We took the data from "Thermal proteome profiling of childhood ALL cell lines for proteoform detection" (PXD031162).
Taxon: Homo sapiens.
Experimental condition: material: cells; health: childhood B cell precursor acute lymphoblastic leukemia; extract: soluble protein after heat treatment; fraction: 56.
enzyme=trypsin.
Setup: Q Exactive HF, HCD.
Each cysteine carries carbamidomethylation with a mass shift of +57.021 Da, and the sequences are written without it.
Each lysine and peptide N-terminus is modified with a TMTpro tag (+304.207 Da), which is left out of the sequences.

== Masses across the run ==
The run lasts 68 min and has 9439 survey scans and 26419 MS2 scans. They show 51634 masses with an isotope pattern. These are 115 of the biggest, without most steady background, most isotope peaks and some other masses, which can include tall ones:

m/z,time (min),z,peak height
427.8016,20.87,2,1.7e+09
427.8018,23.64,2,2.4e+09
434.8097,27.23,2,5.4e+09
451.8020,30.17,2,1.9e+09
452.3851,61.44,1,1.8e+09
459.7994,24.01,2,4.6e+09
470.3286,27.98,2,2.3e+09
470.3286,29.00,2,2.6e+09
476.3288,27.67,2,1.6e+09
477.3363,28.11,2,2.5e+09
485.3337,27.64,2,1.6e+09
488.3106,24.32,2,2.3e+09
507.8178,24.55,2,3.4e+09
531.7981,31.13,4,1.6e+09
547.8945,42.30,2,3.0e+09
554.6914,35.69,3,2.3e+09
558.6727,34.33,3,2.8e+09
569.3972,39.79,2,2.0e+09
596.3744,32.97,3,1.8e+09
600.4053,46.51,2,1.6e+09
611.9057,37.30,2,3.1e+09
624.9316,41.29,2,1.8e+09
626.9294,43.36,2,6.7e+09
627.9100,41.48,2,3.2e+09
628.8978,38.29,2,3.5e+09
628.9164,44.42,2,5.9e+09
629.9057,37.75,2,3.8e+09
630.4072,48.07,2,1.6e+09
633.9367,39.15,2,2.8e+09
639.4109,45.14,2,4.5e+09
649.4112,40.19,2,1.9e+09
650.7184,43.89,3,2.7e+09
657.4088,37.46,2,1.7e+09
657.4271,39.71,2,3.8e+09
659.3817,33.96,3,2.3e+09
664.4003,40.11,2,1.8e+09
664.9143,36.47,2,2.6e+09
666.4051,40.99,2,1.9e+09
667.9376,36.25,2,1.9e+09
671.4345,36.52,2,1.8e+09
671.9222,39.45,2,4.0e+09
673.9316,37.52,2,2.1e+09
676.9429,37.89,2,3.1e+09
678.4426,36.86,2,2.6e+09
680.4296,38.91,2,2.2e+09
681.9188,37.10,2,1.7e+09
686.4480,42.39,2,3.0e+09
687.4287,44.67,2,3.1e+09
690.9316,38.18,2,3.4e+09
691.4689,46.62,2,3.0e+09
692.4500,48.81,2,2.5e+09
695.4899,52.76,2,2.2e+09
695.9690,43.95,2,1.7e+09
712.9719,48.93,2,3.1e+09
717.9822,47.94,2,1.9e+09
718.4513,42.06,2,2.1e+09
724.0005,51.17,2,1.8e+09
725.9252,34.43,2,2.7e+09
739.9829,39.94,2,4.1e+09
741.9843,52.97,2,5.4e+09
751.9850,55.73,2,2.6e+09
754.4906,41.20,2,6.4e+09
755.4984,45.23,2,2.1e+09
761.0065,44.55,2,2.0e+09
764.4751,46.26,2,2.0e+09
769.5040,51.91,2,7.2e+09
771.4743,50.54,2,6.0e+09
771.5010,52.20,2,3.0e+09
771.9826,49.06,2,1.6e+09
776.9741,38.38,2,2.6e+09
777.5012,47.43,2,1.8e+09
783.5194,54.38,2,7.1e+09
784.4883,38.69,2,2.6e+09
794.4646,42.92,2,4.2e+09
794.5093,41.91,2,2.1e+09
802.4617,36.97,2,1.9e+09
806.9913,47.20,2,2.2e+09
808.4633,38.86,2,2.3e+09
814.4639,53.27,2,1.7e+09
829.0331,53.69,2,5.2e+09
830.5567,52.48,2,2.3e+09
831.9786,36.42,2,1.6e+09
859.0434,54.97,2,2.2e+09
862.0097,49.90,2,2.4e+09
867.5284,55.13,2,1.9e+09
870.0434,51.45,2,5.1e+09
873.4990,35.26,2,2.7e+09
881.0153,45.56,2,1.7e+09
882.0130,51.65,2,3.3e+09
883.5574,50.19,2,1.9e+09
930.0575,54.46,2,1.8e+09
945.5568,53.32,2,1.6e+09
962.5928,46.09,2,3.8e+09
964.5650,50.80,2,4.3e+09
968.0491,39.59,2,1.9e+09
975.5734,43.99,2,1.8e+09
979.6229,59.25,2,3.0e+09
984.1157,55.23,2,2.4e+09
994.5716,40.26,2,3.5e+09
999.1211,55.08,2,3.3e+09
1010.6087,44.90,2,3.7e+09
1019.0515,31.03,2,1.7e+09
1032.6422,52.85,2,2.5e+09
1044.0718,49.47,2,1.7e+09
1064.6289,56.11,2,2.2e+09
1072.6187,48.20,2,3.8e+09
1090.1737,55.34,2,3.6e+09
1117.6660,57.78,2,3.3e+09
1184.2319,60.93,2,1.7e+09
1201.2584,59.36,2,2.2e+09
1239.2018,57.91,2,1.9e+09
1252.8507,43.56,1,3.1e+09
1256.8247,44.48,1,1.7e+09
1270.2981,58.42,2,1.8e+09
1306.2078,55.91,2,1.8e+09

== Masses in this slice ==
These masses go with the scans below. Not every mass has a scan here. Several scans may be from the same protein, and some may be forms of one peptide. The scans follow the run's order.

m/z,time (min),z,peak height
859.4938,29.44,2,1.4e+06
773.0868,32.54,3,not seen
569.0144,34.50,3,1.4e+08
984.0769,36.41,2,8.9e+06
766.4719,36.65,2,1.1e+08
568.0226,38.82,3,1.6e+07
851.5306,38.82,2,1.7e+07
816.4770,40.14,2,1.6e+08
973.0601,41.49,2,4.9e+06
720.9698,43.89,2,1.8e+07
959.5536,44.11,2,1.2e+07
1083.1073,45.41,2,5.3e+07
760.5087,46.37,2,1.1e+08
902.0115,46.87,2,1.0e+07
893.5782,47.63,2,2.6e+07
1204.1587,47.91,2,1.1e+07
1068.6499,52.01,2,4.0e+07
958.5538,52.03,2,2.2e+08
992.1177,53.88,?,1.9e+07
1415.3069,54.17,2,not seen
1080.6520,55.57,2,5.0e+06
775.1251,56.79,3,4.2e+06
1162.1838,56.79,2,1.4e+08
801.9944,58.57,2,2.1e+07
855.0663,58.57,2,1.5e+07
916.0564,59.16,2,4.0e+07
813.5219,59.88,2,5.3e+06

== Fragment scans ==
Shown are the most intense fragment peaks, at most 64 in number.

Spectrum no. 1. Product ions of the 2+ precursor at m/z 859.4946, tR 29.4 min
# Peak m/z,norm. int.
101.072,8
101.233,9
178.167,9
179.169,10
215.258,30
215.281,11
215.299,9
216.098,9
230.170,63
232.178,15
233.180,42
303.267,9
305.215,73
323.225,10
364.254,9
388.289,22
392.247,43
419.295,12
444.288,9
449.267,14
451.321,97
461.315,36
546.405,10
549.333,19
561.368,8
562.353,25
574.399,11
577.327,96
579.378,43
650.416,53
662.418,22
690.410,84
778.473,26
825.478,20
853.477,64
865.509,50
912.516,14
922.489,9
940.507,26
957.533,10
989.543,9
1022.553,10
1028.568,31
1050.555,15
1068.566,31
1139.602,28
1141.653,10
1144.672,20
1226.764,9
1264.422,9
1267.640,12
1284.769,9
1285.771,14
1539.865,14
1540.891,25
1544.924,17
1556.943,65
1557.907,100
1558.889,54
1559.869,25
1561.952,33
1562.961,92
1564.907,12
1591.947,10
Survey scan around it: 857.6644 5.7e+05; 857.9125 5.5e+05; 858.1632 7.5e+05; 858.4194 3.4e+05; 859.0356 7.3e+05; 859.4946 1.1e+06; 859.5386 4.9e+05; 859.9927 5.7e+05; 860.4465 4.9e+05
Likeliest peptide: SGQLYSQAQK, 99%
From: BRISC and BRCA1-A complex member 2 (BABAM2, Q9NXR7)
Peak identities: 451.321 is y1, 579.378 is y2, 650.416 is y3, 778.473 is y4, 865.509 is y5, 1028.568 is y6, 1141.653 is y7, 392.247 is b1, 449.267 is b2, 577.327 is b3, 690.410 is b4, 853.477 is b5, 940.507 is b6, 1068.566 is b7, 1139.602 is b8, 561.368 is y2-H2O, 562.353 is y2-NH3, 922.489 is b6-H2O, 1050.555 is b7-H2O, 364.254 is a1, 549.333 is a3, 662.418 is a4, 825.478 is a5, 912.516 is a6, 216.098 is internal SQ, 101.072 is immonium Q, 305.215 is tag ion

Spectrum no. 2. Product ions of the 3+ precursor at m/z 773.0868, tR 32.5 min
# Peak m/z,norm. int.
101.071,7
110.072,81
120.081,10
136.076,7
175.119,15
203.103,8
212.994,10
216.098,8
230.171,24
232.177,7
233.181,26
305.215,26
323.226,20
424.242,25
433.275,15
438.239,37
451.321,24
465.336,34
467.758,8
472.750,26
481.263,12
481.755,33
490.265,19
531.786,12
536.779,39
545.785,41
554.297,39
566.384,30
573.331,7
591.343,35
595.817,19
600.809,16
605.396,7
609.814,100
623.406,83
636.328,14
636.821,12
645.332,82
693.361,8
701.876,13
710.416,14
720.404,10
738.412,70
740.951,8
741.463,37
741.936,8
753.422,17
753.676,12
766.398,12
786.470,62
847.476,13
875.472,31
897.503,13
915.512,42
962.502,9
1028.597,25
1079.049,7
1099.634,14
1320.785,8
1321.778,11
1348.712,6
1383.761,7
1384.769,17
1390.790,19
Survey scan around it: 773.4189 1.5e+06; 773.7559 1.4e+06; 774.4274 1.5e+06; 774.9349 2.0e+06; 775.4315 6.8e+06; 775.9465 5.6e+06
Likeliest peptide: no peptide assigned

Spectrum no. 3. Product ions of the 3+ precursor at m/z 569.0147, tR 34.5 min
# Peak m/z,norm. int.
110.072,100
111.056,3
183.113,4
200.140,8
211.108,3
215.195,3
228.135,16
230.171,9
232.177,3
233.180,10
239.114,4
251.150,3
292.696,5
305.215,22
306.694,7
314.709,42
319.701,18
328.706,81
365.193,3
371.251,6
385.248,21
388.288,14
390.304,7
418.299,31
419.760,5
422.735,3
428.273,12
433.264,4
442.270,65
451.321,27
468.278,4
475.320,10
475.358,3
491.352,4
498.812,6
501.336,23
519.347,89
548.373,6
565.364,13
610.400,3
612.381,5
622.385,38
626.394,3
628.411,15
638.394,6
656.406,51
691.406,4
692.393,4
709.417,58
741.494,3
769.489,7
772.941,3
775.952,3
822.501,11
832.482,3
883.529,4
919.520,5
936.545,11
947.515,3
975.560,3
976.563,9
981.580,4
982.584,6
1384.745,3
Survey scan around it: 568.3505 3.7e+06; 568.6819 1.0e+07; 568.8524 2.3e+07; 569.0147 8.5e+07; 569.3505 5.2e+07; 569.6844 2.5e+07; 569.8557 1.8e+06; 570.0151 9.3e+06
Likeliest peptide: LTHLNLSGNK, 99%
From: Acidic leucine-rich nuclear phosphoprotein 32 family member A (ANP32A, P39687) (or a close relative)
Peak identities: 451.321 is y1, 565.364 is y2, 622.385 is y3, 709.417 is y4, 822.501 is y5, 936.545 is y6, 418.299 is b1, 519.347 is b2, 656.406 is b3, 328.706 is b3²⁺, 769.489 is b4, 385.248 is b4²⁺, 883.529 is b5, 442.270 is b5²⁺, 498.812 is b6²⁺, 691.406 is y4-H2O, 692.393 is y4-NH3, 919.520 is y6-NH3, 501.336 is b2-H2O, 638.394 is b3-H2O, 319.701 is b3-H2O²⁺, 433.264 is b5-H2O²⁺, 390.304 is a1, 491.352 is a2, 628.411 is a3, 741.494 is a4, 200.140 is internal LN-CO, 228.135 is internal LN, 239.114 is internal TH, 251.150 is internal HL, 365.193 is internal HLN, 110.072 is immonium H, 305.215 is tag ion

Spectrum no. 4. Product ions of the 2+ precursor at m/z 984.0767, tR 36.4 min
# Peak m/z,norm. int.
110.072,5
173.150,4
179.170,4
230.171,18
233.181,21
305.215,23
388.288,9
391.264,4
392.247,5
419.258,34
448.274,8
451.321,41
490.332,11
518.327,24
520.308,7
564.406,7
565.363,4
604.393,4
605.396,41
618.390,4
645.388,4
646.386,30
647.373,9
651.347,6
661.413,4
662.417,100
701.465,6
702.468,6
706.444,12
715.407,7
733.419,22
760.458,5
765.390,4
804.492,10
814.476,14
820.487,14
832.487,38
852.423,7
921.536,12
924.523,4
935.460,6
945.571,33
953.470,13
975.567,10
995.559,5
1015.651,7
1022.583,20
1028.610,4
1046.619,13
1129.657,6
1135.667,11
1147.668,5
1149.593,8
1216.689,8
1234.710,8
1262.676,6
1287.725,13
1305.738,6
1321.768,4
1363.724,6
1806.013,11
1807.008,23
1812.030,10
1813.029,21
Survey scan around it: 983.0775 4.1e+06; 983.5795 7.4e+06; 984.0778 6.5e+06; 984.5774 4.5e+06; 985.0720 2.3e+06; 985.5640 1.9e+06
Likeliest peptide: NVQSVITTSAPNK, 99%
From: Integrator complex subunit 2 (INTS2, Q9H0H0)
Peak identities: 451.321 is y1, 565.363 is y2, 662.417 is y3, 820.487 is y5, 921.536 is y6, 1022.583 is y7, 1135.667 is y8, 1321.768 is y10, 419.258 is b1, 518.327 is b2, 646.386 is b3, 733.419 is b4, 832.487 is b5, 945.571 is b6, 1046.619 is b7, 1147.668 is b8, 1234.710 is b9, 1305.738 is b10, 645.388 is y3-NH3, 715.407 is b4-H2O, 814.476 is b5-H2O, 1028.610 is b7-H2O, 1129.657 is b8-H2O, 1216.689 is b9-H2O, 1287.725 is b10-H2O, 391.264 is a1, 490.332 is a2, 618.390 is a3, 804.492 is a5, 975.567 is precursor-NH3²⁺, 305.215 is tag ion

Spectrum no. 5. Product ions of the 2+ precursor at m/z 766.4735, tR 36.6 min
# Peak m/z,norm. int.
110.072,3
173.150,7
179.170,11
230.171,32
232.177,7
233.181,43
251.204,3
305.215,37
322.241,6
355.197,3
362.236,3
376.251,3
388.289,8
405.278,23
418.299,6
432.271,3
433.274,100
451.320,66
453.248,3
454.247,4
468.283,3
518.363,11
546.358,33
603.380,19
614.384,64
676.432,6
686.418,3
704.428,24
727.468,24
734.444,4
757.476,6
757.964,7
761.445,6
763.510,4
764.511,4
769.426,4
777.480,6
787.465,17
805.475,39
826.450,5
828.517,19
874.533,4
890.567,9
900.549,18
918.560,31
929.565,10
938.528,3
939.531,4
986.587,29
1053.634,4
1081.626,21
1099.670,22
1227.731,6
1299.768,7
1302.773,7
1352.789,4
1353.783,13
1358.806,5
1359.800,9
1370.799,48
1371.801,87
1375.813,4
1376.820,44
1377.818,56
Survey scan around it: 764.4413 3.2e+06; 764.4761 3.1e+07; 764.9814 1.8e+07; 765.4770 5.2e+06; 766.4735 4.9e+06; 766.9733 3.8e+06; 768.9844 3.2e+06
Likeliest peptide: QLGTTIYK, 99%
From: Succinate--CoA ligase [ADP/GDP-forming] subunit alpha, mitochondrial (SUCLG1, P53597)
Peak identities: 451.320 is y1, 614.384 is y2, 727.468 is y3, 828.517 is y4, 929.565 is y5, 986.587 is y6, 1099.670 is y7, 433.274 is b1, 546.358 is b2, 603.380 is b3, 704.428 is b4, 805.475 is b5, 918.560 is b6, 1081.626 is b7, 686.418 is b4-H2O, 787.465 is b5-H2O, 900.549 is b6-H2O, 405.278 is a1, 518.363 is a2, 676.432 is a4, 777.480 is a5, 890.567 is a6, 1053.634 is a7, 757.964 is precursor-NH3²⁺, 305.215 is tag ion

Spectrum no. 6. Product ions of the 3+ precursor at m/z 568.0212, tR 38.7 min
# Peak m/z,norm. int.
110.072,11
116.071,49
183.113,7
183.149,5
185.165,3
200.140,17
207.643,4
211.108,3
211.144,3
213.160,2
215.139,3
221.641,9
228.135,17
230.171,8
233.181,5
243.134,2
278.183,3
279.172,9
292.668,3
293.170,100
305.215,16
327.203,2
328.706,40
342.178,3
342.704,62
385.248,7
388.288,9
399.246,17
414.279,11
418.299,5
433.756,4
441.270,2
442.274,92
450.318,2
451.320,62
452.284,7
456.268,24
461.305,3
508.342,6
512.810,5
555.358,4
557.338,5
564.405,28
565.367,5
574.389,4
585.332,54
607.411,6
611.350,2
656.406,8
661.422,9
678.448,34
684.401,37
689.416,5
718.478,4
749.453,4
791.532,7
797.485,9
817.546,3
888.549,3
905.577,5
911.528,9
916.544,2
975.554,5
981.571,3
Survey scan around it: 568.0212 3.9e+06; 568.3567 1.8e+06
Likeliest peptide: HE(me)VININLK, 90%
From: Glutathione S-transferase omega-1 (GSTO1, P78417)
Peak identities: 451.320 is y1, 564.405 is y2, 678.448 is y3, 791.532 is y4, 905.577 is y5, 442.274 is b1, 221.641 is b1²⁺, 585.332 is b2, 293.170 is b2²⁺, 684.401 is b3, 342.704 is b3²⁺, 797.485 is b4, 399.246 is b4²⁺, 911.528 is b5, 456.268 is b5²⁺, 512.810 is b6²⁺, 661.422 is y3-NH3, 888.549 is y5-NH3, 414.279 is a1, 557.338 is a2, 656.406 is a3, 185.165 is internal VI-CO, 200.140 is internal IN-CO, 213.160 is internal VI, 215.139 is internal E(me)V-CO, 228.135 is internal IN, 243.134 is internal E(me)V, 327.203 is internal VIN, 342.178 is internal NIN, 110.072 is immonium H, 305.215 is tag ion

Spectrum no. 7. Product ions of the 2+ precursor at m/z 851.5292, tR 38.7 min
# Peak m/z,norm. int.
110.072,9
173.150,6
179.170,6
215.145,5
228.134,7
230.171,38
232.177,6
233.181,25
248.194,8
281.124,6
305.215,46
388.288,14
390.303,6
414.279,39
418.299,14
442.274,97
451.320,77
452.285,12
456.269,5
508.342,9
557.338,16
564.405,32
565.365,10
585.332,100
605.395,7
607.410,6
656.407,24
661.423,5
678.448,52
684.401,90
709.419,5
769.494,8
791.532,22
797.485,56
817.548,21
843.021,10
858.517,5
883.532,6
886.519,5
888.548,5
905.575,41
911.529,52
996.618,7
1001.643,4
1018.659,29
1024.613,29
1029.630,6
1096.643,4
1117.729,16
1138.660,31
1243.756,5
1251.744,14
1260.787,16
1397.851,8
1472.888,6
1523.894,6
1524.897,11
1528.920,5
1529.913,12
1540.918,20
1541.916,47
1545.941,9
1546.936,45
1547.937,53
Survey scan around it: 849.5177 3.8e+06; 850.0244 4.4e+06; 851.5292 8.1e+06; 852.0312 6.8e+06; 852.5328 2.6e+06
The same neutral mass as scan 6, in a different charge state and at about the same time. The peaks in common include scan 6's b4, b5, b5²⁺, y1, y2, y3, y4 and y5.
Likeliest peptide: HE(me)VININLK, 90%
From: Glutathione S-transferase omega-1 (GSTO1, P78417)
Peak identities: 451.320 is y1, 564.405 is y2, 678.448 is y3, 791.532 is y4, 905.575 is y5, 1018.659 is y6, 1117.729 is y7, 1260.787 is y8, 442.274 is b1, 585.332 is b2, 684.401 is b3, 797.485 is b4, 911.529 is b5, 456.269 is b5²⁺, 1024.613 is b6, 1138.660 is b7, 1251.744 is b8, 661.423 is y3-NH3, 888.548 is y5-NH3, 1243.756 is y8-NH3, 414.279 is a1, 557.338 is a2, 656.407 is a3, 769.494 is a4, 883.532 is a5, 996.618 is a6, 843.021 is precursor-NH3²⁺, 228.134 is internal IN, 110.072 is immonium H, 305.215 is tag ion

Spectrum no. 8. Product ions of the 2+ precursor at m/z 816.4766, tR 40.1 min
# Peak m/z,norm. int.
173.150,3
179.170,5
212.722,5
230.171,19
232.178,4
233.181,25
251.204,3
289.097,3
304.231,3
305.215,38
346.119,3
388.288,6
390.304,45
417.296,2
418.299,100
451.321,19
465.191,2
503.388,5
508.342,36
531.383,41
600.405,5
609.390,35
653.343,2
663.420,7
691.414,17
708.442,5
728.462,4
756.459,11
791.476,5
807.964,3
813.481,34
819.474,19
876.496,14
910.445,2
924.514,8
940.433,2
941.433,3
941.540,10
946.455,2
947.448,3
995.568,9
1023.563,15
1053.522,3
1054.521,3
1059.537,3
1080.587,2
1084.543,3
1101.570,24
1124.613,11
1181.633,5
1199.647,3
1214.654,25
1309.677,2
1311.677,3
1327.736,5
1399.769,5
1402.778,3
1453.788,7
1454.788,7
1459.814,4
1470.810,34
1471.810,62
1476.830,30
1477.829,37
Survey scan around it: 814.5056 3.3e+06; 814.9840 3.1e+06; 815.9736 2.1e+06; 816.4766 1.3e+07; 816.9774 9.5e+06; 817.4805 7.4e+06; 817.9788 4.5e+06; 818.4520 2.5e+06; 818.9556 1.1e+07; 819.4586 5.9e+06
Likeliest peptide: IICQGFTGK, 99%
From: Succinate--CoA ligase [ADP/GDP-forming] subunit alpha, mitochondrial (SUCLG1, P53597)
Peak identities: 451.321 is y1, 508.342 is y2, 609.390 is y3, 756.459 is y4, 813.481 is y5, 941.540 is y6, 1101.570 is y7, 1214.654 is y8, 418.299 is b1, 531.383 is b2, 691.414 is b3, 819.474 is b4, 876.496 is b5, 1023.563 is b6, 1124.613 is b7, 1181.633 is b8, 924.514 is y6-NH3, 1084.543 is y7-NH3, 390.304 is a1, 503.388 is a2, 663.420 is a3, 791.476 is a4, 995.568 is a6, 807.964 is precursor-NH3²⁺, 289.097 is internal CQ, 346.119 is internal CQG, 305.215 is tag ion

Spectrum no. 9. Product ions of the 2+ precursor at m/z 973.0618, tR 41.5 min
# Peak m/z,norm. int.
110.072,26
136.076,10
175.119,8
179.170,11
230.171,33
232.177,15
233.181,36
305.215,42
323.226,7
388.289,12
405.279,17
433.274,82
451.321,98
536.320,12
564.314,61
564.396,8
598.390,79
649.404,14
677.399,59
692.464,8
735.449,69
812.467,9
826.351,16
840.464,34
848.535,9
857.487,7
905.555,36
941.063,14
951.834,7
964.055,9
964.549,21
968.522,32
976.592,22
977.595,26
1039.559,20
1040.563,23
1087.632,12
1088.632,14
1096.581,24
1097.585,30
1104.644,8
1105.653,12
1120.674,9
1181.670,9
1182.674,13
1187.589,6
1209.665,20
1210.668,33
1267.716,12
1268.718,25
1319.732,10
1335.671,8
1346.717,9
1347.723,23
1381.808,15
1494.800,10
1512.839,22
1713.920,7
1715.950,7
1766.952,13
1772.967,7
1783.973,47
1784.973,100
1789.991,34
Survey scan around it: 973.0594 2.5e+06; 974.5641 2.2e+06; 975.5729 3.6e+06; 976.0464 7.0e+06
Likeliest peptide: QMLYQAGLHFK as its M+1 isotope, 99%
From: Beta-mannosidase (MANBA, O00462)
Peak identities: 451.321 is y1, 598.390 is y2, 735.449 is y3, 848.535 is y4, 905.555 is y5, 976.592 is y6, 1104.644 is y7, 1267.716 is y8, 433.274 is b1, 564.314 is b2, 677.399 is b3, 840.464 is b4, 968.522 is b5, 1039.559 is b6, 1096.581 is b7, 1209.665 is b8, 1346.717 is b9, 1087.632 is y7-NH3, 405.279 is a1, 536.320 is a2, 649.404 is a3, 812.467 is a4, 1181.670 is a8, 110.072 is immonium H, 136.076 is immonium Y, 305.215 is tag ion, 977.595 is y6+i, 1040.563 is b6+i, 1088.632 is y7-NH3+i, 1097.585 is b7+i, 1105.653 is y7+i, 1182.674 is a8+i, 1210.668 is b8+i, 1268.718 is y8+i, 1347.723 is b9+i

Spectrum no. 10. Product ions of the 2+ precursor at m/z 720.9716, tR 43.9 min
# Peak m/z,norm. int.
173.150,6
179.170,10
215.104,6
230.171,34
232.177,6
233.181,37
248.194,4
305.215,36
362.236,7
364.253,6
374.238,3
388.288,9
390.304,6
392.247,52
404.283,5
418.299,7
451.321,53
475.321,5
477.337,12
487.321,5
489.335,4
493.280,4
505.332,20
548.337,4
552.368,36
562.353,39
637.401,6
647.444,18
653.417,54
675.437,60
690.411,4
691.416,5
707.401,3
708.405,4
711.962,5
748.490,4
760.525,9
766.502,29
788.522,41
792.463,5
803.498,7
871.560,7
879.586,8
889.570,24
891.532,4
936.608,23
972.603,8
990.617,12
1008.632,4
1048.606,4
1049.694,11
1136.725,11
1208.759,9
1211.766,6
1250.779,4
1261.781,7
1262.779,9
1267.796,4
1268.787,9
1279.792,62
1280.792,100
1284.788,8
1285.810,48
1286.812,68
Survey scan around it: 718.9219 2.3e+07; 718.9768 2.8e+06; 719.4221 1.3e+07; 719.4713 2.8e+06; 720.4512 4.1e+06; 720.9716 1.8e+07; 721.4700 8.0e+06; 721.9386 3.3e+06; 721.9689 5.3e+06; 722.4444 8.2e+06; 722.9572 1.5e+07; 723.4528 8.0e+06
Likeliest peptide: SLGLLTTK, 99%
From: Transcription factor E2F4 (E2F4, Q16254) (or a close relative)
Peak identities: 451.321 is y1, 552.368 is y2, 653.417 is y3, 766.502 is y4, 879.586 is y5, 936.608 is y6, 1049.694 is y7, 392.247 is b1, 505.332 is b2, 562.353 is b3, 675.437 is b4, 788.522 is b5, 889.570 is b6, 990.617 is b7, 748.490 is y4-H2O, 487.321 is b2-H2O, 871.560 is b6-H2O, 972.603 is b7-H2O, 364.253 is a1, 477.337 is a2, 647.444 is a4, 760.525 is a5, 711.962 is precursor-H2O²⁺, 305.215 is tag ion

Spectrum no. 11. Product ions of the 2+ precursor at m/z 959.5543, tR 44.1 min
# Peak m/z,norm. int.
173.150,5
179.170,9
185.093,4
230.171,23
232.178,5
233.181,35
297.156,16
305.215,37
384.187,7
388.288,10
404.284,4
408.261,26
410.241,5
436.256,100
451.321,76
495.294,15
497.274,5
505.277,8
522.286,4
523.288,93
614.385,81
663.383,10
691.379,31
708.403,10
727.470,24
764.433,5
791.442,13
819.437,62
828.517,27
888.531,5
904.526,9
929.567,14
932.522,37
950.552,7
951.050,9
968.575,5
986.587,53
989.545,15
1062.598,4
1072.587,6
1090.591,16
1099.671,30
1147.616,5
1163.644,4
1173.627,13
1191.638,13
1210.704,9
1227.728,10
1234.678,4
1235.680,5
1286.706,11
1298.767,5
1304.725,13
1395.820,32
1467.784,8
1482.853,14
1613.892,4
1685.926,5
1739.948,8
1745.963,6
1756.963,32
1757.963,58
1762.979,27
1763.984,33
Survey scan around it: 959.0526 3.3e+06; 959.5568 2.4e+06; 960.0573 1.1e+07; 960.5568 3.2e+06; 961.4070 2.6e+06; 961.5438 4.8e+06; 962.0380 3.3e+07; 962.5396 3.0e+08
Relative to scan 5, the neutral mass is about 386.16 Da heavier. Shared peaks include that scan's y1, y2, y3, y4, y5, y6 and y7. Moved by the same mass: scan 5's b1 to 819.437 (b5 here), b2 to 932.522 (b6 here), b3 to 989.545 (b7 here), b4 to 1090.591 (b8 here), b5 to 1191.638 (b9 here).
Likeliest peptide: MSPAQLGTTIYK, 99%
From: Succinate--CoA ligase [ADP/GDP-forming] subunit alpha, mitochondrial (SUCLG1, P53597)
Peak identities: 451.321 is y1, 614.385 is y2, 727.470 is y3, 828.517 is y4, 929.567 is y5, 986.587 is y6, 1099.671 is y7, 1227.728 is y8, 1298.767 is y9, 1395.820 is y10, 1482.853 is y11, 436.256 is b1, 523.288 is b2, 691.379 is b4, 819.437 is b5, 932.522 is b6, 989.545 is b7, 1090.591 is b8, 1191.638 is b9, 1304.725 is b10, 1467.784 is b11, 968.575 is y6-H2O, 1210.704 is y8-NH3, 505.277 is b2-H2O, 1072.587 is b8-H2O, 1173.627 is b9-H2O, 1286.706 is b10-H2O, 408.261 is a1, 495.294 is a2, 663.383 is a4, 791.442 is a5, 904.526 is a6, 1062.598 is a8, 1163.644 is a9, 950.552 is precursor-H2O²⁺, 185.093 is internal SP, 297.156 is internal PAQ, 384.187 is internal SPAQ, 410.241 is internal PAQL, 305.215 is tag ion, 951.050 is precursor-H2O²⁺+i

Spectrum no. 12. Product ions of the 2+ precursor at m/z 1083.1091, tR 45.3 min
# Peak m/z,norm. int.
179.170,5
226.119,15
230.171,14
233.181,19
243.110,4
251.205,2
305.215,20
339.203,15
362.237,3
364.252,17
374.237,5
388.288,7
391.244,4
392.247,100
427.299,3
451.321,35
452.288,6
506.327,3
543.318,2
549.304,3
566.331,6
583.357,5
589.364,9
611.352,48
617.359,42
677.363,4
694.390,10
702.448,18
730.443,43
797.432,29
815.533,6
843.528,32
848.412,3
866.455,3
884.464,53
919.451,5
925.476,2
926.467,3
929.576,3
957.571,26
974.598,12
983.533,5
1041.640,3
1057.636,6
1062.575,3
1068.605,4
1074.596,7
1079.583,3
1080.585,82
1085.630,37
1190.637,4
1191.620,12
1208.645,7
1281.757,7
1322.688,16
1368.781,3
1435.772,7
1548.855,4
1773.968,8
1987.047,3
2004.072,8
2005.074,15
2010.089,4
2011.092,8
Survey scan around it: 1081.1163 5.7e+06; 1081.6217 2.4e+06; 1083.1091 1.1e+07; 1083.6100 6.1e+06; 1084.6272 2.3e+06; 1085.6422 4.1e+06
Likeliest peptide: SPQLLNQPVSWCK, 99%
From: DNA polymerase alpha catalytic subunit (POLA1, P09884)
Peak identities: 451.321 is y1, 611.352 is y2, 797.432 is y3, 884.464 is y4, 983.533 is y5, 1080.585 is y6, 1208.645 is y7, 1322.688 is y8, 1435.772 is y9, 1548.855 is y10, 1773.968 is y12, 392.247 is b1, 617.359 is b3, 730.443 is b4, 843.528 is b5, 957.571 is b6, 1085.630 is b7, 1281.757 is b9, 1368.781 is b10, 866.455 is y4-H2O, 1062.575 is y6-H2O, 1190.637 is y7-H2O, 1191.620 is y7-NH3, 1068.605 is b7-NH3, 364.252 is a1, 589.364 is a3, 702.448 is a4, 815.533 is a5, 929.576 is a6, 1057.636 is a7, 1074.596 is precursor-NH3²⁺, 226.119 is internal PQ, 243.110 is internal NQ, 339.203 is internal PQL, 452.288 is internal PQLL, 566.331 is internal PQLLN, 694.390 is internal PQLLNQ, 305.215 is tag ion

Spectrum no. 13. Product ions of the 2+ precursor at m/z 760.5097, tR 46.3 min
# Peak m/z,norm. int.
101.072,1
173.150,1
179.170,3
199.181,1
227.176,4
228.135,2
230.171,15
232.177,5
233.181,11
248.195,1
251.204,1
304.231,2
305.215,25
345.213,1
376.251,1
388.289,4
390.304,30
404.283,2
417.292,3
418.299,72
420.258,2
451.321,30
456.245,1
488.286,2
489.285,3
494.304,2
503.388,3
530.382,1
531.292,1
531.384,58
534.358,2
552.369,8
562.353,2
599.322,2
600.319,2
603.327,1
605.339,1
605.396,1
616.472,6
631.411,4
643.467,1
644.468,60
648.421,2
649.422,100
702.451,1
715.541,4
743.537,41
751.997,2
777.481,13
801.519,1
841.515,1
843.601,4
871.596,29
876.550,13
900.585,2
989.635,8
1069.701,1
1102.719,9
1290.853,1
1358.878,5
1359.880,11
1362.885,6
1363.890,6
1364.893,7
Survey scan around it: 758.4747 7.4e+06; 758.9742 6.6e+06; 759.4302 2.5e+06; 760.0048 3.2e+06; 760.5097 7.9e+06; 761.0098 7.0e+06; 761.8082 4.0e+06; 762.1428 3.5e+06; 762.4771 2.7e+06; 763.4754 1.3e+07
Likeliest peptide: ILLVQPTK, 99%
From: Enhancer of rudimentary homolog (ERH, P84090)
Peak identities: 451.321 is y1, 552.369 is y2, 649.422 is y3, 777.481 is y4, 876.550 is y5, 989.635 is y6, 1102.719 is y7, 418.299 is b1, 531.384 is b2, 644.468 is b3, 743.537 is b4, 871.596 is b5, 1069.701 is b7, 534.358 is y2-H2O, 631.411 is y3-H2O, 390.304 is a1, 503.388 is a2, 616.472 is a3, 715.541 is a4, 843.601 is a5, 751.997 is precursor-NH3²⁺, 199.181 is internal LL-CO, 227.176 is internal LL, 228.135 is internal VQ, 101.072 is immonium Q, 305.215 is tag ion

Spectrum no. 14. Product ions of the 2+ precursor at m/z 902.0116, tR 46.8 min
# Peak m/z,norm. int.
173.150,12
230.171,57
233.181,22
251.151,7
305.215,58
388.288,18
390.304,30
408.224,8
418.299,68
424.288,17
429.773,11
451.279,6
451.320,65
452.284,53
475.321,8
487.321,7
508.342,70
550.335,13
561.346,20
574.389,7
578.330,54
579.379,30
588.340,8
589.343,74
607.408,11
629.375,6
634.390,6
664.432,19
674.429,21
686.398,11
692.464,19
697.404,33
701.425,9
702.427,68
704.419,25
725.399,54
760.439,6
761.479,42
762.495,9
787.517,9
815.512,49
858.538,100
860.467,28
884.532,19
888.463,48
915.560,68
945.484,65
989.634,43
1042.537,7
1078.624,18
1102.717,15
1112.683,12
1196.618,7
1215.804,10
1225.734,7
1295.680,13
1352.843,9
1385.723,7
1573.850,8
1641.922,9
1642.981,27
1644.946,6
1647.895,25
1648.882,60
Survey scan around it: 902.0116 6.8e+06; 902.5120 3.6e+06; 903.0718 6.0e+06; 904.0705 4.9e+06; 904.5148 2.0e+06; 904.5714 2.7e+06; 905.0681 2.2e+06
Likeliest peptide: LCFYGPPGVGK, 99%
From: Lon protease homolog, mitochondrial (LONP1, P36776)
Peak identities: 451.320 is y1, 508.342 is y2, 607.408 is y3, 664.432 is y4, 761.479 is y5, 858.538 is y6, 429.773 is y6²⁺, 915.560 is y7, 1078.624 is y8, 1385.723 is y10, 418.299 is b1, 578.330 is b2, 725.399 is b3, 888.463 is b4, 945.484 is b5, 1042.537 is b6, 1196.618 is b8, 1295.680 is b9, 390.304 is a1, 550.335 is a2, 697.404 is a3, 860.467 is a4, 408.224 is internal PPGVG, 305.215 is tag ion

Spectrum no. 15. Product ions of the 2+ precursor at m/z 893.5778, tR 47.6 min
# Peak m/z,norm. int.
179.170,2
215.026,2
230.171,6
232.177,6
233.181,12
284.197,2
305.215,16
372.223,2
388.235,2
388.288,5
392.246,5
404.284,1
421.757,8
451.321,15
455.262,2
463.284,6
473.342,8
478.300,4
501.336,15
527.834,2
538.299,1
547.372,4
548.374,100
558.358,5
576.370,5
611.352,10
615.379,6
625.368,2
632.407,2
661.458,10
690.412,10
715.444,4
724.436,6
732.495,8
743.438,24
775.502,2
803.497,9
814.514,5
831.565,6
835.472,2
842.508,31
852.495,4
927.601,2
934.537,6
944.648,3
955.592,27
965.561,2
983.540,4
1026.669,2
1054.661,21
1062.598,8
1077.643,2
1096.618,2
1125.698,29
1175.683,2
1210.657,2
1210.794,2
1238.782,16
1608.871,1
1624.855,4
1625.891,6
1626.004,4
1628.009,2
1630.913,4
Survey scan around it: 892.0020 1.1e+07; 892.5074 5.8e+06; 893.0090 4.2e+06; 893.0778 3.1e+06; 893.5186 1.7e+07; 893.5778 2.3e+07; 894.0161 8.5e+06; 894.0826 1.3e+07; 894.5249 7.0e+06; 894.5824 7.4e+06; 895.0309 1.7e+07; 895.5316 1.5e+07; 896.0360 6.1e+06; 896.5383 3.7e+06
Likeliest peptide: PVGGQVIVAIPK, 99%
From: Beta-mannosidase (MANBA, O00462)
Peak identities: 451.321 is y1, 548.374 is y2, 661.458 is y3, 732.495 is y4, 831.565 is y5, 944.648 is y6, 501.336 is b2, 558.358 is b3, 615.379 is b4, 743.438 is b5, 842.508 is b6, 955.592 is b7, 1054.661 is b8, 1125.698 is b9, 1238.782 is b10, 473.342 is a2, 715.444 is a5, 814.514 is a6, 927.601 is a7, 1026.669 is a8, 1210.794 is a10, 284.197 is internal IVA, 305.215 is tag ion

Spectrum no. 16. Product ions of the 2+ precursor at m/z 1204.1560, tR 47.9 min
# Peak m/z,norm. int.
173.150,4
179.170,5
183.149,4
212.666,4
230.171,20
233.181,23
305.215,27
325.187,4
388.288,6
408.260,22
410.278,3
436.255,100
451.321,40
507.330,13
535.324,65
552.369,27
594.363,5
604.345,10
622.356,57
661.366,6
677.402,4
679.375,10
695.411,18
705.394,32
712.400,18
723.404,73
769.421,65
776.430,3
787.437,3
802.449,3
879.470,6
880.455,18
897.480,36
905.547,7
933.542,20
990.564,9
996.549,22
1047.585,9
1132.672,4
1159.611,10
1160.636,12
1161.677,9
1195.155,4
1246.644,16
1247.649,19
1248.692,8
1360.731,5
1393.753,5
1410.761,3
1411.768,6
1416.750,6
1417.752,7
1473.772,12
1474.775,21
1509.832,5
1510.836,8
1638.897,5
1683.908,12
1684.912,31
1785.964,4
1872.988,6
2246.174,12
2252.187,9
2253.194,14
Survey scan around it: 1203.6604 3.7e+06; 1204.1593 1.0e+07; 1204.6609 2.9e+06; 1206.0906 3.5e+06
Likeliest peptide: MVSTPIGGLSYVQGCTK as its M+1 isotope, 99%
From: Medium-chain acyl-CoA ligase ACSF2, mitochondrial (ACSF2, Q96CM8)
Peak identities: 451.321 is y1, 552.369 is y2, 712.400 is y3, 769.421 is y4, 897.480 is y5, 996.549 is y6, 1159.611 is y7, 1246.644 is y8, 1416.750 is y10, 1473.772 is y11, 1683.908 is y13, 436.255 is b1, 535.324 is b2, 622.356 is b3, 723.404 is b4, 933.542 is b6, 990.564 is b7, 1047.585 is b8, 1410.761 is b11, 1509.832 is b12, 879.470 is y5-H2O, 880.455 is y5-NH3, 604.345 is b3-H2O, 705.394 is b4-H2O, 802.449 is b5-H2O, 408.260 is a1, 507.330 is a2, 594.363 is a3, 695.411 is a4, 905.547 is a6, 325.187 is internal PIGG, 305.215 is tag ion, 1247.649 is y8+i, 1411.768 is b11+i, 1417.752 is y10+i, 1474.775 is y11+i, 1510.836 is b12+i, 1684.912 is y13+i

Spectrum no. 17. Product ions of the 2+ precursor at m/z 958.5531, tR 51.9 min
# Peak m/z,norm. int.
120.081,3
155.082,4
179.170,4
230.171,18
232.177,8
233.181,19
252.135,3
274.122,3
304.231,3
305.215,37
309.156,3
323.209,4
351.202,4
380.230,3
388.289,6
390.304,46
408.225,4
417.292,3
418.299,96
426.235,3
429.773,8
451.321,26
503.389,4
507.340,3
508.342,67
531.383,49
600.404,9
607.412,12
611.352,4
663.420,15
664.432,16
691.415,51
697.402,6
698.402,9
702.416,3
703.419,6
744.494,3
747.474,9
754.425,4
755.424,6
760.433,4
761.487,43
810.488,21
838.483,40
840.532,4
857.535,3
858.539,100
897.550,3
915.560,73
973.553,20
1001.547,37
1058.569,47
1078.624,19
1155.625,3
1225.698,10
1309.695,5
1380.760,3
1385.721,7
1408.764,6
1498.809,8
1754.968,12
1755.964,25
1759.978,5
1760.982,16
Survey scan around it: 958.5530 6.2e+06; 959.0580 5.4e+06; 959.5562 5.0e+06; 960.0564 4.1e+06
Compared with scan 14, the neutral mass is about 113.08 Da heavier. Shared peaks include that scan's y3, y4, y5, y6, y6²⁺, y7, y8 and y10. Moved by the same mass: that scan's b2 to 691.415 (b3 here), b3 to 838.483 (b4 here), b4 to 1001.547 (b5 here), b5 to 1058.569 (b6 here), b6 to 1155.625 (b7 here).
Likeliest peptide: ILCFYGPPGVGK, 99%
From: Lon protease homolog, mitochondrial (LONP1, P36776)
Peak identities: 451.321 is y1, 508.342 is y2, 607.412 is y3, 664.432 is y4, 761.487 is y5, 858.539 is y6, 429.773 is y6²⁺, 915.560 is y7, 1078.624 is y8, 1225.698 is y9, 1385.721 is y10, 1498.809 is y11, 418.299 is b1, 531.383 is b2, 691.415 is b3, 838.483 is b4, 1001.547 is b5, 1058.569 is b6, 1155.625 is b7, 1309.695 is b9, 1408.764 is b10, 390.304 is a1, 503.389 is a2, 663.420 is a3, 810.488 is a4, 973.553 is a5, 155.082 is internal GP, 252.135 is internal GPP, 274.122 is internal LC, 309.156 is internal GPPG, 351.202 is internal PPGV, 408.225 is internal PPGVG, 120.081 is immonium F, 305.215 is tag ion

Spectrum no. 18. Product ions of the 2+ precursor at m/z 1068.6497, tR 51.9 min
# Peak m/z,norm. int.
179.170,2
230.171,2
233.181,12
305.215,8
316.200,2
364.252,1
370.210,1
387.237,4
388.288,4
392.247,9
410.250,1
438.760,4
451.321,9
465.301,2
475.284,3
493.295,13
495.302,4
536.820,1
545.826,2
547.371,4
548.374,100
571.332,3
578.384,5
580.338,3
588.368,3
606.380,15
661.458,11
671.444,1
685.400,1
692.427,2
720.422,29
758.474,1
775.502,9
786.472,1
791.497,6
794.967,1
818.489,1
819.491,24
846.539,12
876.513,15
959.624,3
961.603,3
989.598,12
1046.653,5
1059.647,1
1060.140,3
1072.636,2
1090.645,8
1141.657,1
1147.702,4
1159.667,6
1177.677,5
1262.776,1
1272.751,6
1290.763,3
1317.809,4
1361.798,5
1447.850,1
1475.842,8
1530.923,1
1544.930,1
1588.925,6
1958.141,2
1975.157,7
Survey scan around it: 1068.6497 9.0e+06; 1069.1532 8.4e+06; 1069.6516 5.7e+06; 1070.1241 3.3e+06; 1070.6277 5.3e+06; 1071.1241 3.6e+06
Likeliest peptide: STINVGLTSIANLPK, 99%
From: Acidic leucine-rich nuclear phosphoprotein 32 family member A (ANP32A, P39687)
Peak identities: 451.321 is y1, 548.374 is y2, 661.458 is y3, 775.502 is y4, 846.539 is y5, 959.624 is y6, 1046.653 is y7, 1147.702 is y8, 1317.809 is y10, 1530.923 is y12, 392.247 is b1, 493.295 is b2, 606.380 is b3, 720.422 is b4, 819.491 is b5, 876.513 is b6, 989.598 is b7, 1090.645 is b8, 1177.677 is b9, 1290.763 is b10, 1361.798 is b11, 1475.842 is b12, 1588.925 is b13, 758.474 is y4-NH3, 475.284 is b2-H2O, 588.368 is b3-H2O, 1072.636 is b8-H2O, 1159.667 is b9-H2O, 1272.751 is b10-H2O, 364.252 is a1, 465.301 is a2, 578.384 is a3, 692.427 is a4, 791.497 is a5, 961.603 is a7, 1447.850 is a12, 1059.647 is precursor-H2O²⁺, 1060.140 is precursor-NH3²⁺, 305.215 is tag ion

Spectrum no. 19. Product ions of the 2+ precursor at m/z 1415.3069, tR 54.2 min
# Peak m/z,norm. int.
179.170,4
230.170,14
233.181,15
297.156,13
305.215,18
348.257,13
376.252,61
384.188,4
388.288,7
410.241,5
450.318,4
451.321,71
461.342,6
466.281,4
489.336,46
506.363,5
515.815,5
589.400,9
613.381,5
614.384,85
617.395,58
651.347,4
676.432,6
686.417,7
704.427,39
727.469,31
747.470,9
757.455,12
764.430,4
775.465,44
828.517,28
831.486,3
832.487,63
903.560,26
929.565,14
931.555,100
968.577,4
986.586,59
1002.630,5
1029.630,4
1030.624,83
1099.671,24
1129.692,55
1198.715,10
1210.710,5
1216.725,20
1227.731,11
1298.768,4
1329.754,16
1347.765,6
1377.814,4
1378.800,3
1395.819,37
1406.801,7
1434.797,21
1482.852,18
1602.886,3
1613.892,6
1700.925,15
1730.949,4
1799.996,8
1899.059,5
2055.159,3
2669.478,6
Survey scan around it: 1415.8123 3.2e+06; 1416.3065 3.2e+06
Compared with scan 11, this peptide measures about 911.51 Da heavier. Recurring here: scan 11's y4, y5, y6, y7, y8, y9, y10 and y11. Moved by the same mass: scan 11's b1 to 1347.765 (b11 here), b2 to 1434.797 (b12 here), b4 to 1602.886 (b14 here), b5 to 1730.949 (b15 here).
Likeliest peptide: ALQSAGVVVSMSPAQLGTTIYK, 99%
From: Succinate--CoA ligase [ADP/GDP-forming] subunit alpha, mitochondrial (SUCLG1, P53597)
Peak identities: 451.321 is y1, 614.384 is y2, 727.469 is y3, 828.517 is y4, 929.565 is y5, 986.586 is y6, 1099.671 is y7, 1227.731 is y8, 1298.768 is y9, 1395.819 is y10, 1482.852 is y11, 1613.892 is y12, 1700.925 is y13, 1799.996 is y14, 1899.059 is y15, 2055.159 is y17, 376.252 is b1, 489.336 is b2, 617.395 is b3, 704.427 is b4, 775.465 is b5, 832.487 is b6, 931.555 is b7, 1030.624 is b8, 1129.692 is b9, 1216.725 is b10, 1347.765 is b11, 1434.797 is b12, 1602.886 is b14, 1730.949 is b15, 968.577 is y6-H2O, 1210.710 is y8-NH3, 1377.814 is y10-H2O, 1378.800 is y10-NH3, 686.417 is b4-H2O, 757.455 is b5-H2O, 1198.715 is b10-H2O, 1329.754 is b11-H2O, 348.257 is a1, 461.342 is a2, 589.400 is a3, 676.432 is a4, 747.470 is a5, 903.560 is a7, 1002.630 is a8, 1406.801 is precursor-NH3²⁺, 297.156 is internal PAQ, 384.188 is internal SPAQ, 410.241 is internal PAQL, 305.215 is tag ion

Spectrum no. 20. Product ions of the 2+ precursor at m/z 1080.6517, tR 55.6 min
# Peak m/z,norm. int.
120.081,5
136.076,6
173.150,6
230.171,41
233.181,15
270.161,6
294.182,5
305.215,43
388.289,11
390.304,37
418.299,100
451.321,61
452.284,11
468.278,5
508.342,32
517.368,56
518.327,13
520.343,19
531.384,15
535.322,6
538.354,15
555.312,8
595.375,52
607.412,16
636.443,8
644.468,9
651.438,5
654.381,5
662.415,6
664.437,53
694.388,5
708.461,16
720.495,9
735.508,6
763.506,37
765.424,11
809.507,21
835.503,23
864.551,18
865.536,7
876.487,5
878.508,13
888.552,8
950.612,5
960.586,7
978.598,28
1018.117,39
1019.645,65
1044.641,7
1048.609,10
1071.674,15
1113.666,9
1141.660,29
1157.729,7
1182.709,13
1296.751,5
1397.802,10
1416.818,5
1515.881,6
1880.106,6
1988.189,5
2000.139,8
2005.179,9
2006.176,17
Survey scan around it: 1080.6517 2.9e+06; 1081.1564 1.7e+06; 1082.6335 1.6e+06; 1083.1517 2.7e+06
Likeliest peptide: IVFVTNYPLTISGK, 99%
From: Medium-chain acyl-CoA ligase ACSF2, mitochondrial (ACSF2, Q96CM8)
Peak identities: 451.321 is y1, 508.342 is y2, 595.375 is y3, 708.461 is y4, 809.507 is y5, 1019.645 is y7, 1182.709 is y8, 1296.751 is y9, 1397.802 is y10, 418.299 is b1, 517.368 is b2, 664.437 is b3, 763.506 is b4, 864.551 is b5, 978.598 is b6, 1141.660 is b7, 960.586 is b6-H2O, 390.304 is a1, 636.443 is a3, 735.508 is a4, 1113.666 is a7, 120.081 is immonium F, 136.076 is immonium Y, 305.215 is tag ion

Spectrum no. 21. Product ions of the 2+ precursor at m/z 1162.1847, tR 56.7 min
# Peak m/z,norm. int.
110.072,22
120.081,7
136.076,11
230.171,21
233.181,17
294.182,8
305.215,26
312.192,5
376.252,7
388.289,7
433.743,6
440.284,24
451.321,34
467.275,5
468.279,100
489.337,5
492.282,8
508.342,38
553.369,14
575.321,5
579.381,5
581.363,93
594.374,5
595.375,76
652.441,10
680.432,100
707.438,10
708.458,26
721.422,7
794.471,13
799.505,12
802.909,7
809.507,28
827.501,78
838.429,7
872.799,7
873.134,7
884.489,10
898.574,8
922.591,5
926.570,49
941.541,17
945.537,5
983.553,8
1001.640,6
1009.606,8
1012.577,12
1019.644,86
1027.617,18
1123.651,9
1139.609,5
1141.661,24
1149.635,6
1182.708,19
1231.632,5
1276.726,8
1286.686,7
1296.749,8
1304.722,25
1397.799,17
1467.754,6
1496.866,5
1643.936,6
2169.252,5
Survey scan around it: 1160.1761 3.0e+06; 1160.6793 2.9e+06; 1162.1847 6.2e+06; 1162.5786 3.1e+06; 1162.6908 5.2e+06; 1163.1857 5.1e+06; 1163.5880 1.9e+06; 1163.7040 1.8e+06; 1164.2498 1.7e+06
Against scan 20, this peptide measures about 163.07 Da heavier. Shared peaks include scan 20's y2, y3, y4, y5, y7, y8, y9 and y10. Moved by the same mass: scan 20's b1 to 581.363 (b2 here), b2 to 680.432 (b3 here), b3 to 827.501 (b4 here), b4 to 926.570 (b5 here), b5 to 1027.617 (b6 here).
Likeliest peptide: YIVFVTNYPLTISGK, 99%
From: Medium-chain acyl-CoA ligase ACSF2, mitochondrial (ACSF2, Q96CM8)
Peak identities: 451.321 is y1, 508.342 is y2, 595.375 is y3, 708.458 is y4, 809.507 is y5, 922.591 is y6, 1019.644 is y7, 1182.708 is y8, 1296.749 is y9, 1397.799 is y10, 1496.866 is y11, 1643.936 is y12, 468.279 is b1, 581.363 is b2, 680.432 is b3, 827.501 is b4, 926.570 is b5, 1027.617 is b6, 1141.661 is b7, 1304.722 is b8, 1001.640 is y7-H2O, 1009.606 is b6-H2O, 1123.651 is b7-H2O, 440.284 is a1, 553.369 is a2, 652.441 is a3, 799.505 is a4, 898.574 is a5, 1276.726 is a8, 294.182 is internal PLT-H2O, 312.192 is internal PLT, 120.081 is immonium F, 136.076 is immonium Y, 305.215 is tag ion

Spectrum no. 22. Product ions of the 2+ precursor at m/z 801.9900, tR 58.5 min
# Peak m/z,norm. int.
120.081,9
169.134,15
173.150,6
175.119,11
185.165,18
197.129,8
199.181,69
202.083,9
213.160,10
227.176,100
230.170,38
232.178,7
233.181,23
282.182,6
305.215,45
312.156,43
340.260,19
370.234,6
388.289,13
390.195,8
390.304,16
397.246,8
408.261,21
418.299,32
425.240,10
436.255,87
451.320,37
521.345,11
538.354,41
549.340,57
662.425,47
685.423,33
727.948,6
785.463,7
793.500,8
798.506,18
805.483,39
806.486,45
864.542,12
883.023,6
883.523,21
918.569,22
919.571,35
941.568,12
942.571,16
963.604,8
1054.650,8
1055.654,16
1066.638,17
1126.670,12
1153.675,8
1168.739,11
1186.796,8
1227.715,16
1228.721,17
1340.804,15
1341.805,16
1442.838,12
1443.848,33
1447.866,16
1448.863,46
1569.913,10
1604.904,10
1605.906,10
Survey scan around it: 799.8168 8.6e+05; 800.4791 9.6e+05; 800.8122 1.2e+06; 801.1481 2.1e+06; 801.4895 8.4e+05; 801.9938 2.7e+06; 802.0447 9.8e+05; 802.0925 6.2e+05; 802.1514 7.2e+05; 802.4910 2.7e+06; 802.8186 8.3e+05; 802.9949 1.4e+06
Likeliest peptide: MILE(me)LFSK, 90%
From: Glutathione S-transferase omega-1 (GSTO1, P78417)
Peak identities: 451.320 is y1, 538.354 is y2, 685.423 is y3, 798.506 is y4, 941.568 is y5, 1054.650 is y6, 436.255 is b1, 549.340 is b2, 662.425 is b3, 805.483 is b4, 918.569 is b5, 408.261 is a1, 521.345 is a2, 370.234 is internal ILE(me), 120.081 is immonium F, 305.215 is tag ion

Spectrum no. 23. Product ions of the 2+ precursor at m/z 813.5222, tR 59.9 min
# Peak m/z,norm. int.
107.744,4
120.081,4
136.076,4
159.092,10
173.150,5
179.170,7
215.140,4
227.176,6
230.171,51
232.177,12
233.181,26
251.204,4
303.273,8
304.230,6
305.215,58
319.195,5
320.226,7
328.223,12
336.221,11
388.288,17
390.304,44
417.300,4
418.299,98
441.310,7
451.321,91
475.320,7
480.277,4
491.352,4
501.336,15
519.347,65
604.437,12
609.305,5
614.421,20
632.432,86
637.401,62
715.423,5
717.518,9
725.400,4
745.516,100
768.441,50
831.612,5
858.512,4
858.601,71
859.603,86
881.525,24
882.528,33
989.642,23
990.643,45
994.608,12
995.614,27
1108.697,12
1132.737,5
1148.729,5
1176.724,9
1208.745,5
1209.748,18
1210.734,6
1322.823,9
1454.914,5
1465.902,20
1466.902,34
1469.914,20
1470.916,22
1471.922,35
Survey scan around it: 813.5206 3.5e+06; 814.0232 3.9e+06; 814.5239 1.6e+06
Likeliest peptide: LTLLLMWK, 99%
From: BRISC and BRCA1-A complex member 2 (BABAM2, Q9NXR7)
Peak identities: 451.321 is y1, 637.401 is y2, 768.441 is y3, 881.525 is y4, 994.608 is y5, 1208.745 is y7, 418.299 is b1, 519.347 is b2, 632.432 is b3, 745.516 is b4, 858.601 is b5, 989.642 is b6, 501.336 is b2-H2O, 614.421 is b3-H2O, 390.304 is a1, 491.352 is a2, 604.437 is a3, 717.518 is a4, 215.140 is internal TL, 227.176 is internal LL, 328.223 is internal TLL, 441.310 is internal TLLL, 159.092 is immonium W, 305.215 is tag ion

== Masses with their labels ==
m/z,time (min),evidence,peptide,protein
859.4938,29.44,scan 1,SGQLYSQAQK,BABAM2
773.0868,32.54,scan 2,unknown,-
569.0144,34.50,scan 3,LTHLNLSGNK,ANP32A (or a close relative)
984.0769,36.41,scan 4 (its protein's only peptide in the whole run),NVQSVITTSAPNK,INTS2 (rests on one peptide)
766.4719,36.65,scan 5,QLGTTIYK,SUCLG1
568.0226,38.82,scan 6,HE(me)VININLK,GSTO1
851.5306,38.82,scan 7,HE(me)VININLK,GSTO1
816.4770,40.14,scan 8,IICQGFTGK,SUCLG1
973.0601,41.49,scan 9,QMLYQAGLHFK as its M+1 isotope,MANBA
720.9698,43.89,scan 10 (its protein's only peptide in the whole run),SLGLLTTK,E2F4 (or a close relative) (rests on one peptide)
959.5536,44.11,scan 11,MSPAQLGTTIYK,SUCLG1
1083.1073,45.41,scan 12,SPQLLNQPVSWCK,POLA1
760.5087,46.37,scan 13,ILLVQPTK,ERH
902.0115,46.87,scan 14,LCFYGPPGVGK,LONP1
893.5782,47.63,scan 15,PVGGQVIVAIPK,MANBA
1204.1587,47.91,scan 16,MVSTPIGGLSYVQGCTK as its M+1 isotope,ACSF2
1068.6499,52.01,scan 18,STINVGLTSIANLPK,ANP32A
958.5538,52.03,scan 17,ILCFYGPPGVGK,LONP1
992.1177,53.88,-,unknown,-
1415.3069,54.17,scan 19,ALQSAGVVVSMSPAQLGTTIYK,SUCLG1
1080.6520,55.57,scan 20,IVFVTNYPLTISGK,ACSF2
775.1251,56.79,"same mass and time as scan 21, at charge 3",YIVFVTNYPLTISGK,ACSF2
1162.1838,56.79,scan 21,YIVFVTNYPLTISGK,ACSF2
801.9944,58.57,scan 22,MILE(me)LFSK,GSTO1
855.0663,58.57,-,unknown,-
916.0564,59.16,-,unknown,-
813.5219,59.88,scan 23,LTLLLMWK,BABAM2

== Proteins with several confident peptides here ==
- Scans 1 and 23: 2 peptides of BRISC and BRCA1-A complex member 2 (BABAM2, Q9NXR7). These scans cover residues 297-304 and 336-345 of its 383 residues.
- Scans 3 and 18: 2 peptides of Acidic leucine-rich nuclear phosphoprotein 32 family member A (ANP32A, P39687). These scans cover residues 48-62 and 90-99 of its 249 residues. 1 of the peptides could also come from a close relative.
- Scans 5, 8, 11 and 19: 4 peptides of Succinate--CoA ligase [ADP/GDP-forming] subunit alpha, mitochondrial (SUCLG1, P53597). These scans cover residues 58-66 and 317-338 of its 346 residues.
- Scans 6, 7 and 22: 2 peptides of Glutathione S-transferase omega-1 (GSTO1, P78417). These scans cover residues 49-57 and 115-122 of its 241 residues.
- Scans 9 and 15: 2 peptides of Beta-mannosidase (MANBA, O00462). These scans cover residues 246-257 and 594-604 of its 879 residues.
- Scans 14 and 17: 2 peptides of Lon protease homolog, mitochondrial (LONP1, P36776). These scans cover residues 518-529 of its 959 residues.
- Scans 16, 20 and 21: 3 peptides of Medium-chain acyl-CoA ligase ACSF2, mitochondrial (ACSF2, Q96CM8). These scans cover residues 50-66 and 585-599 of its 615 residues.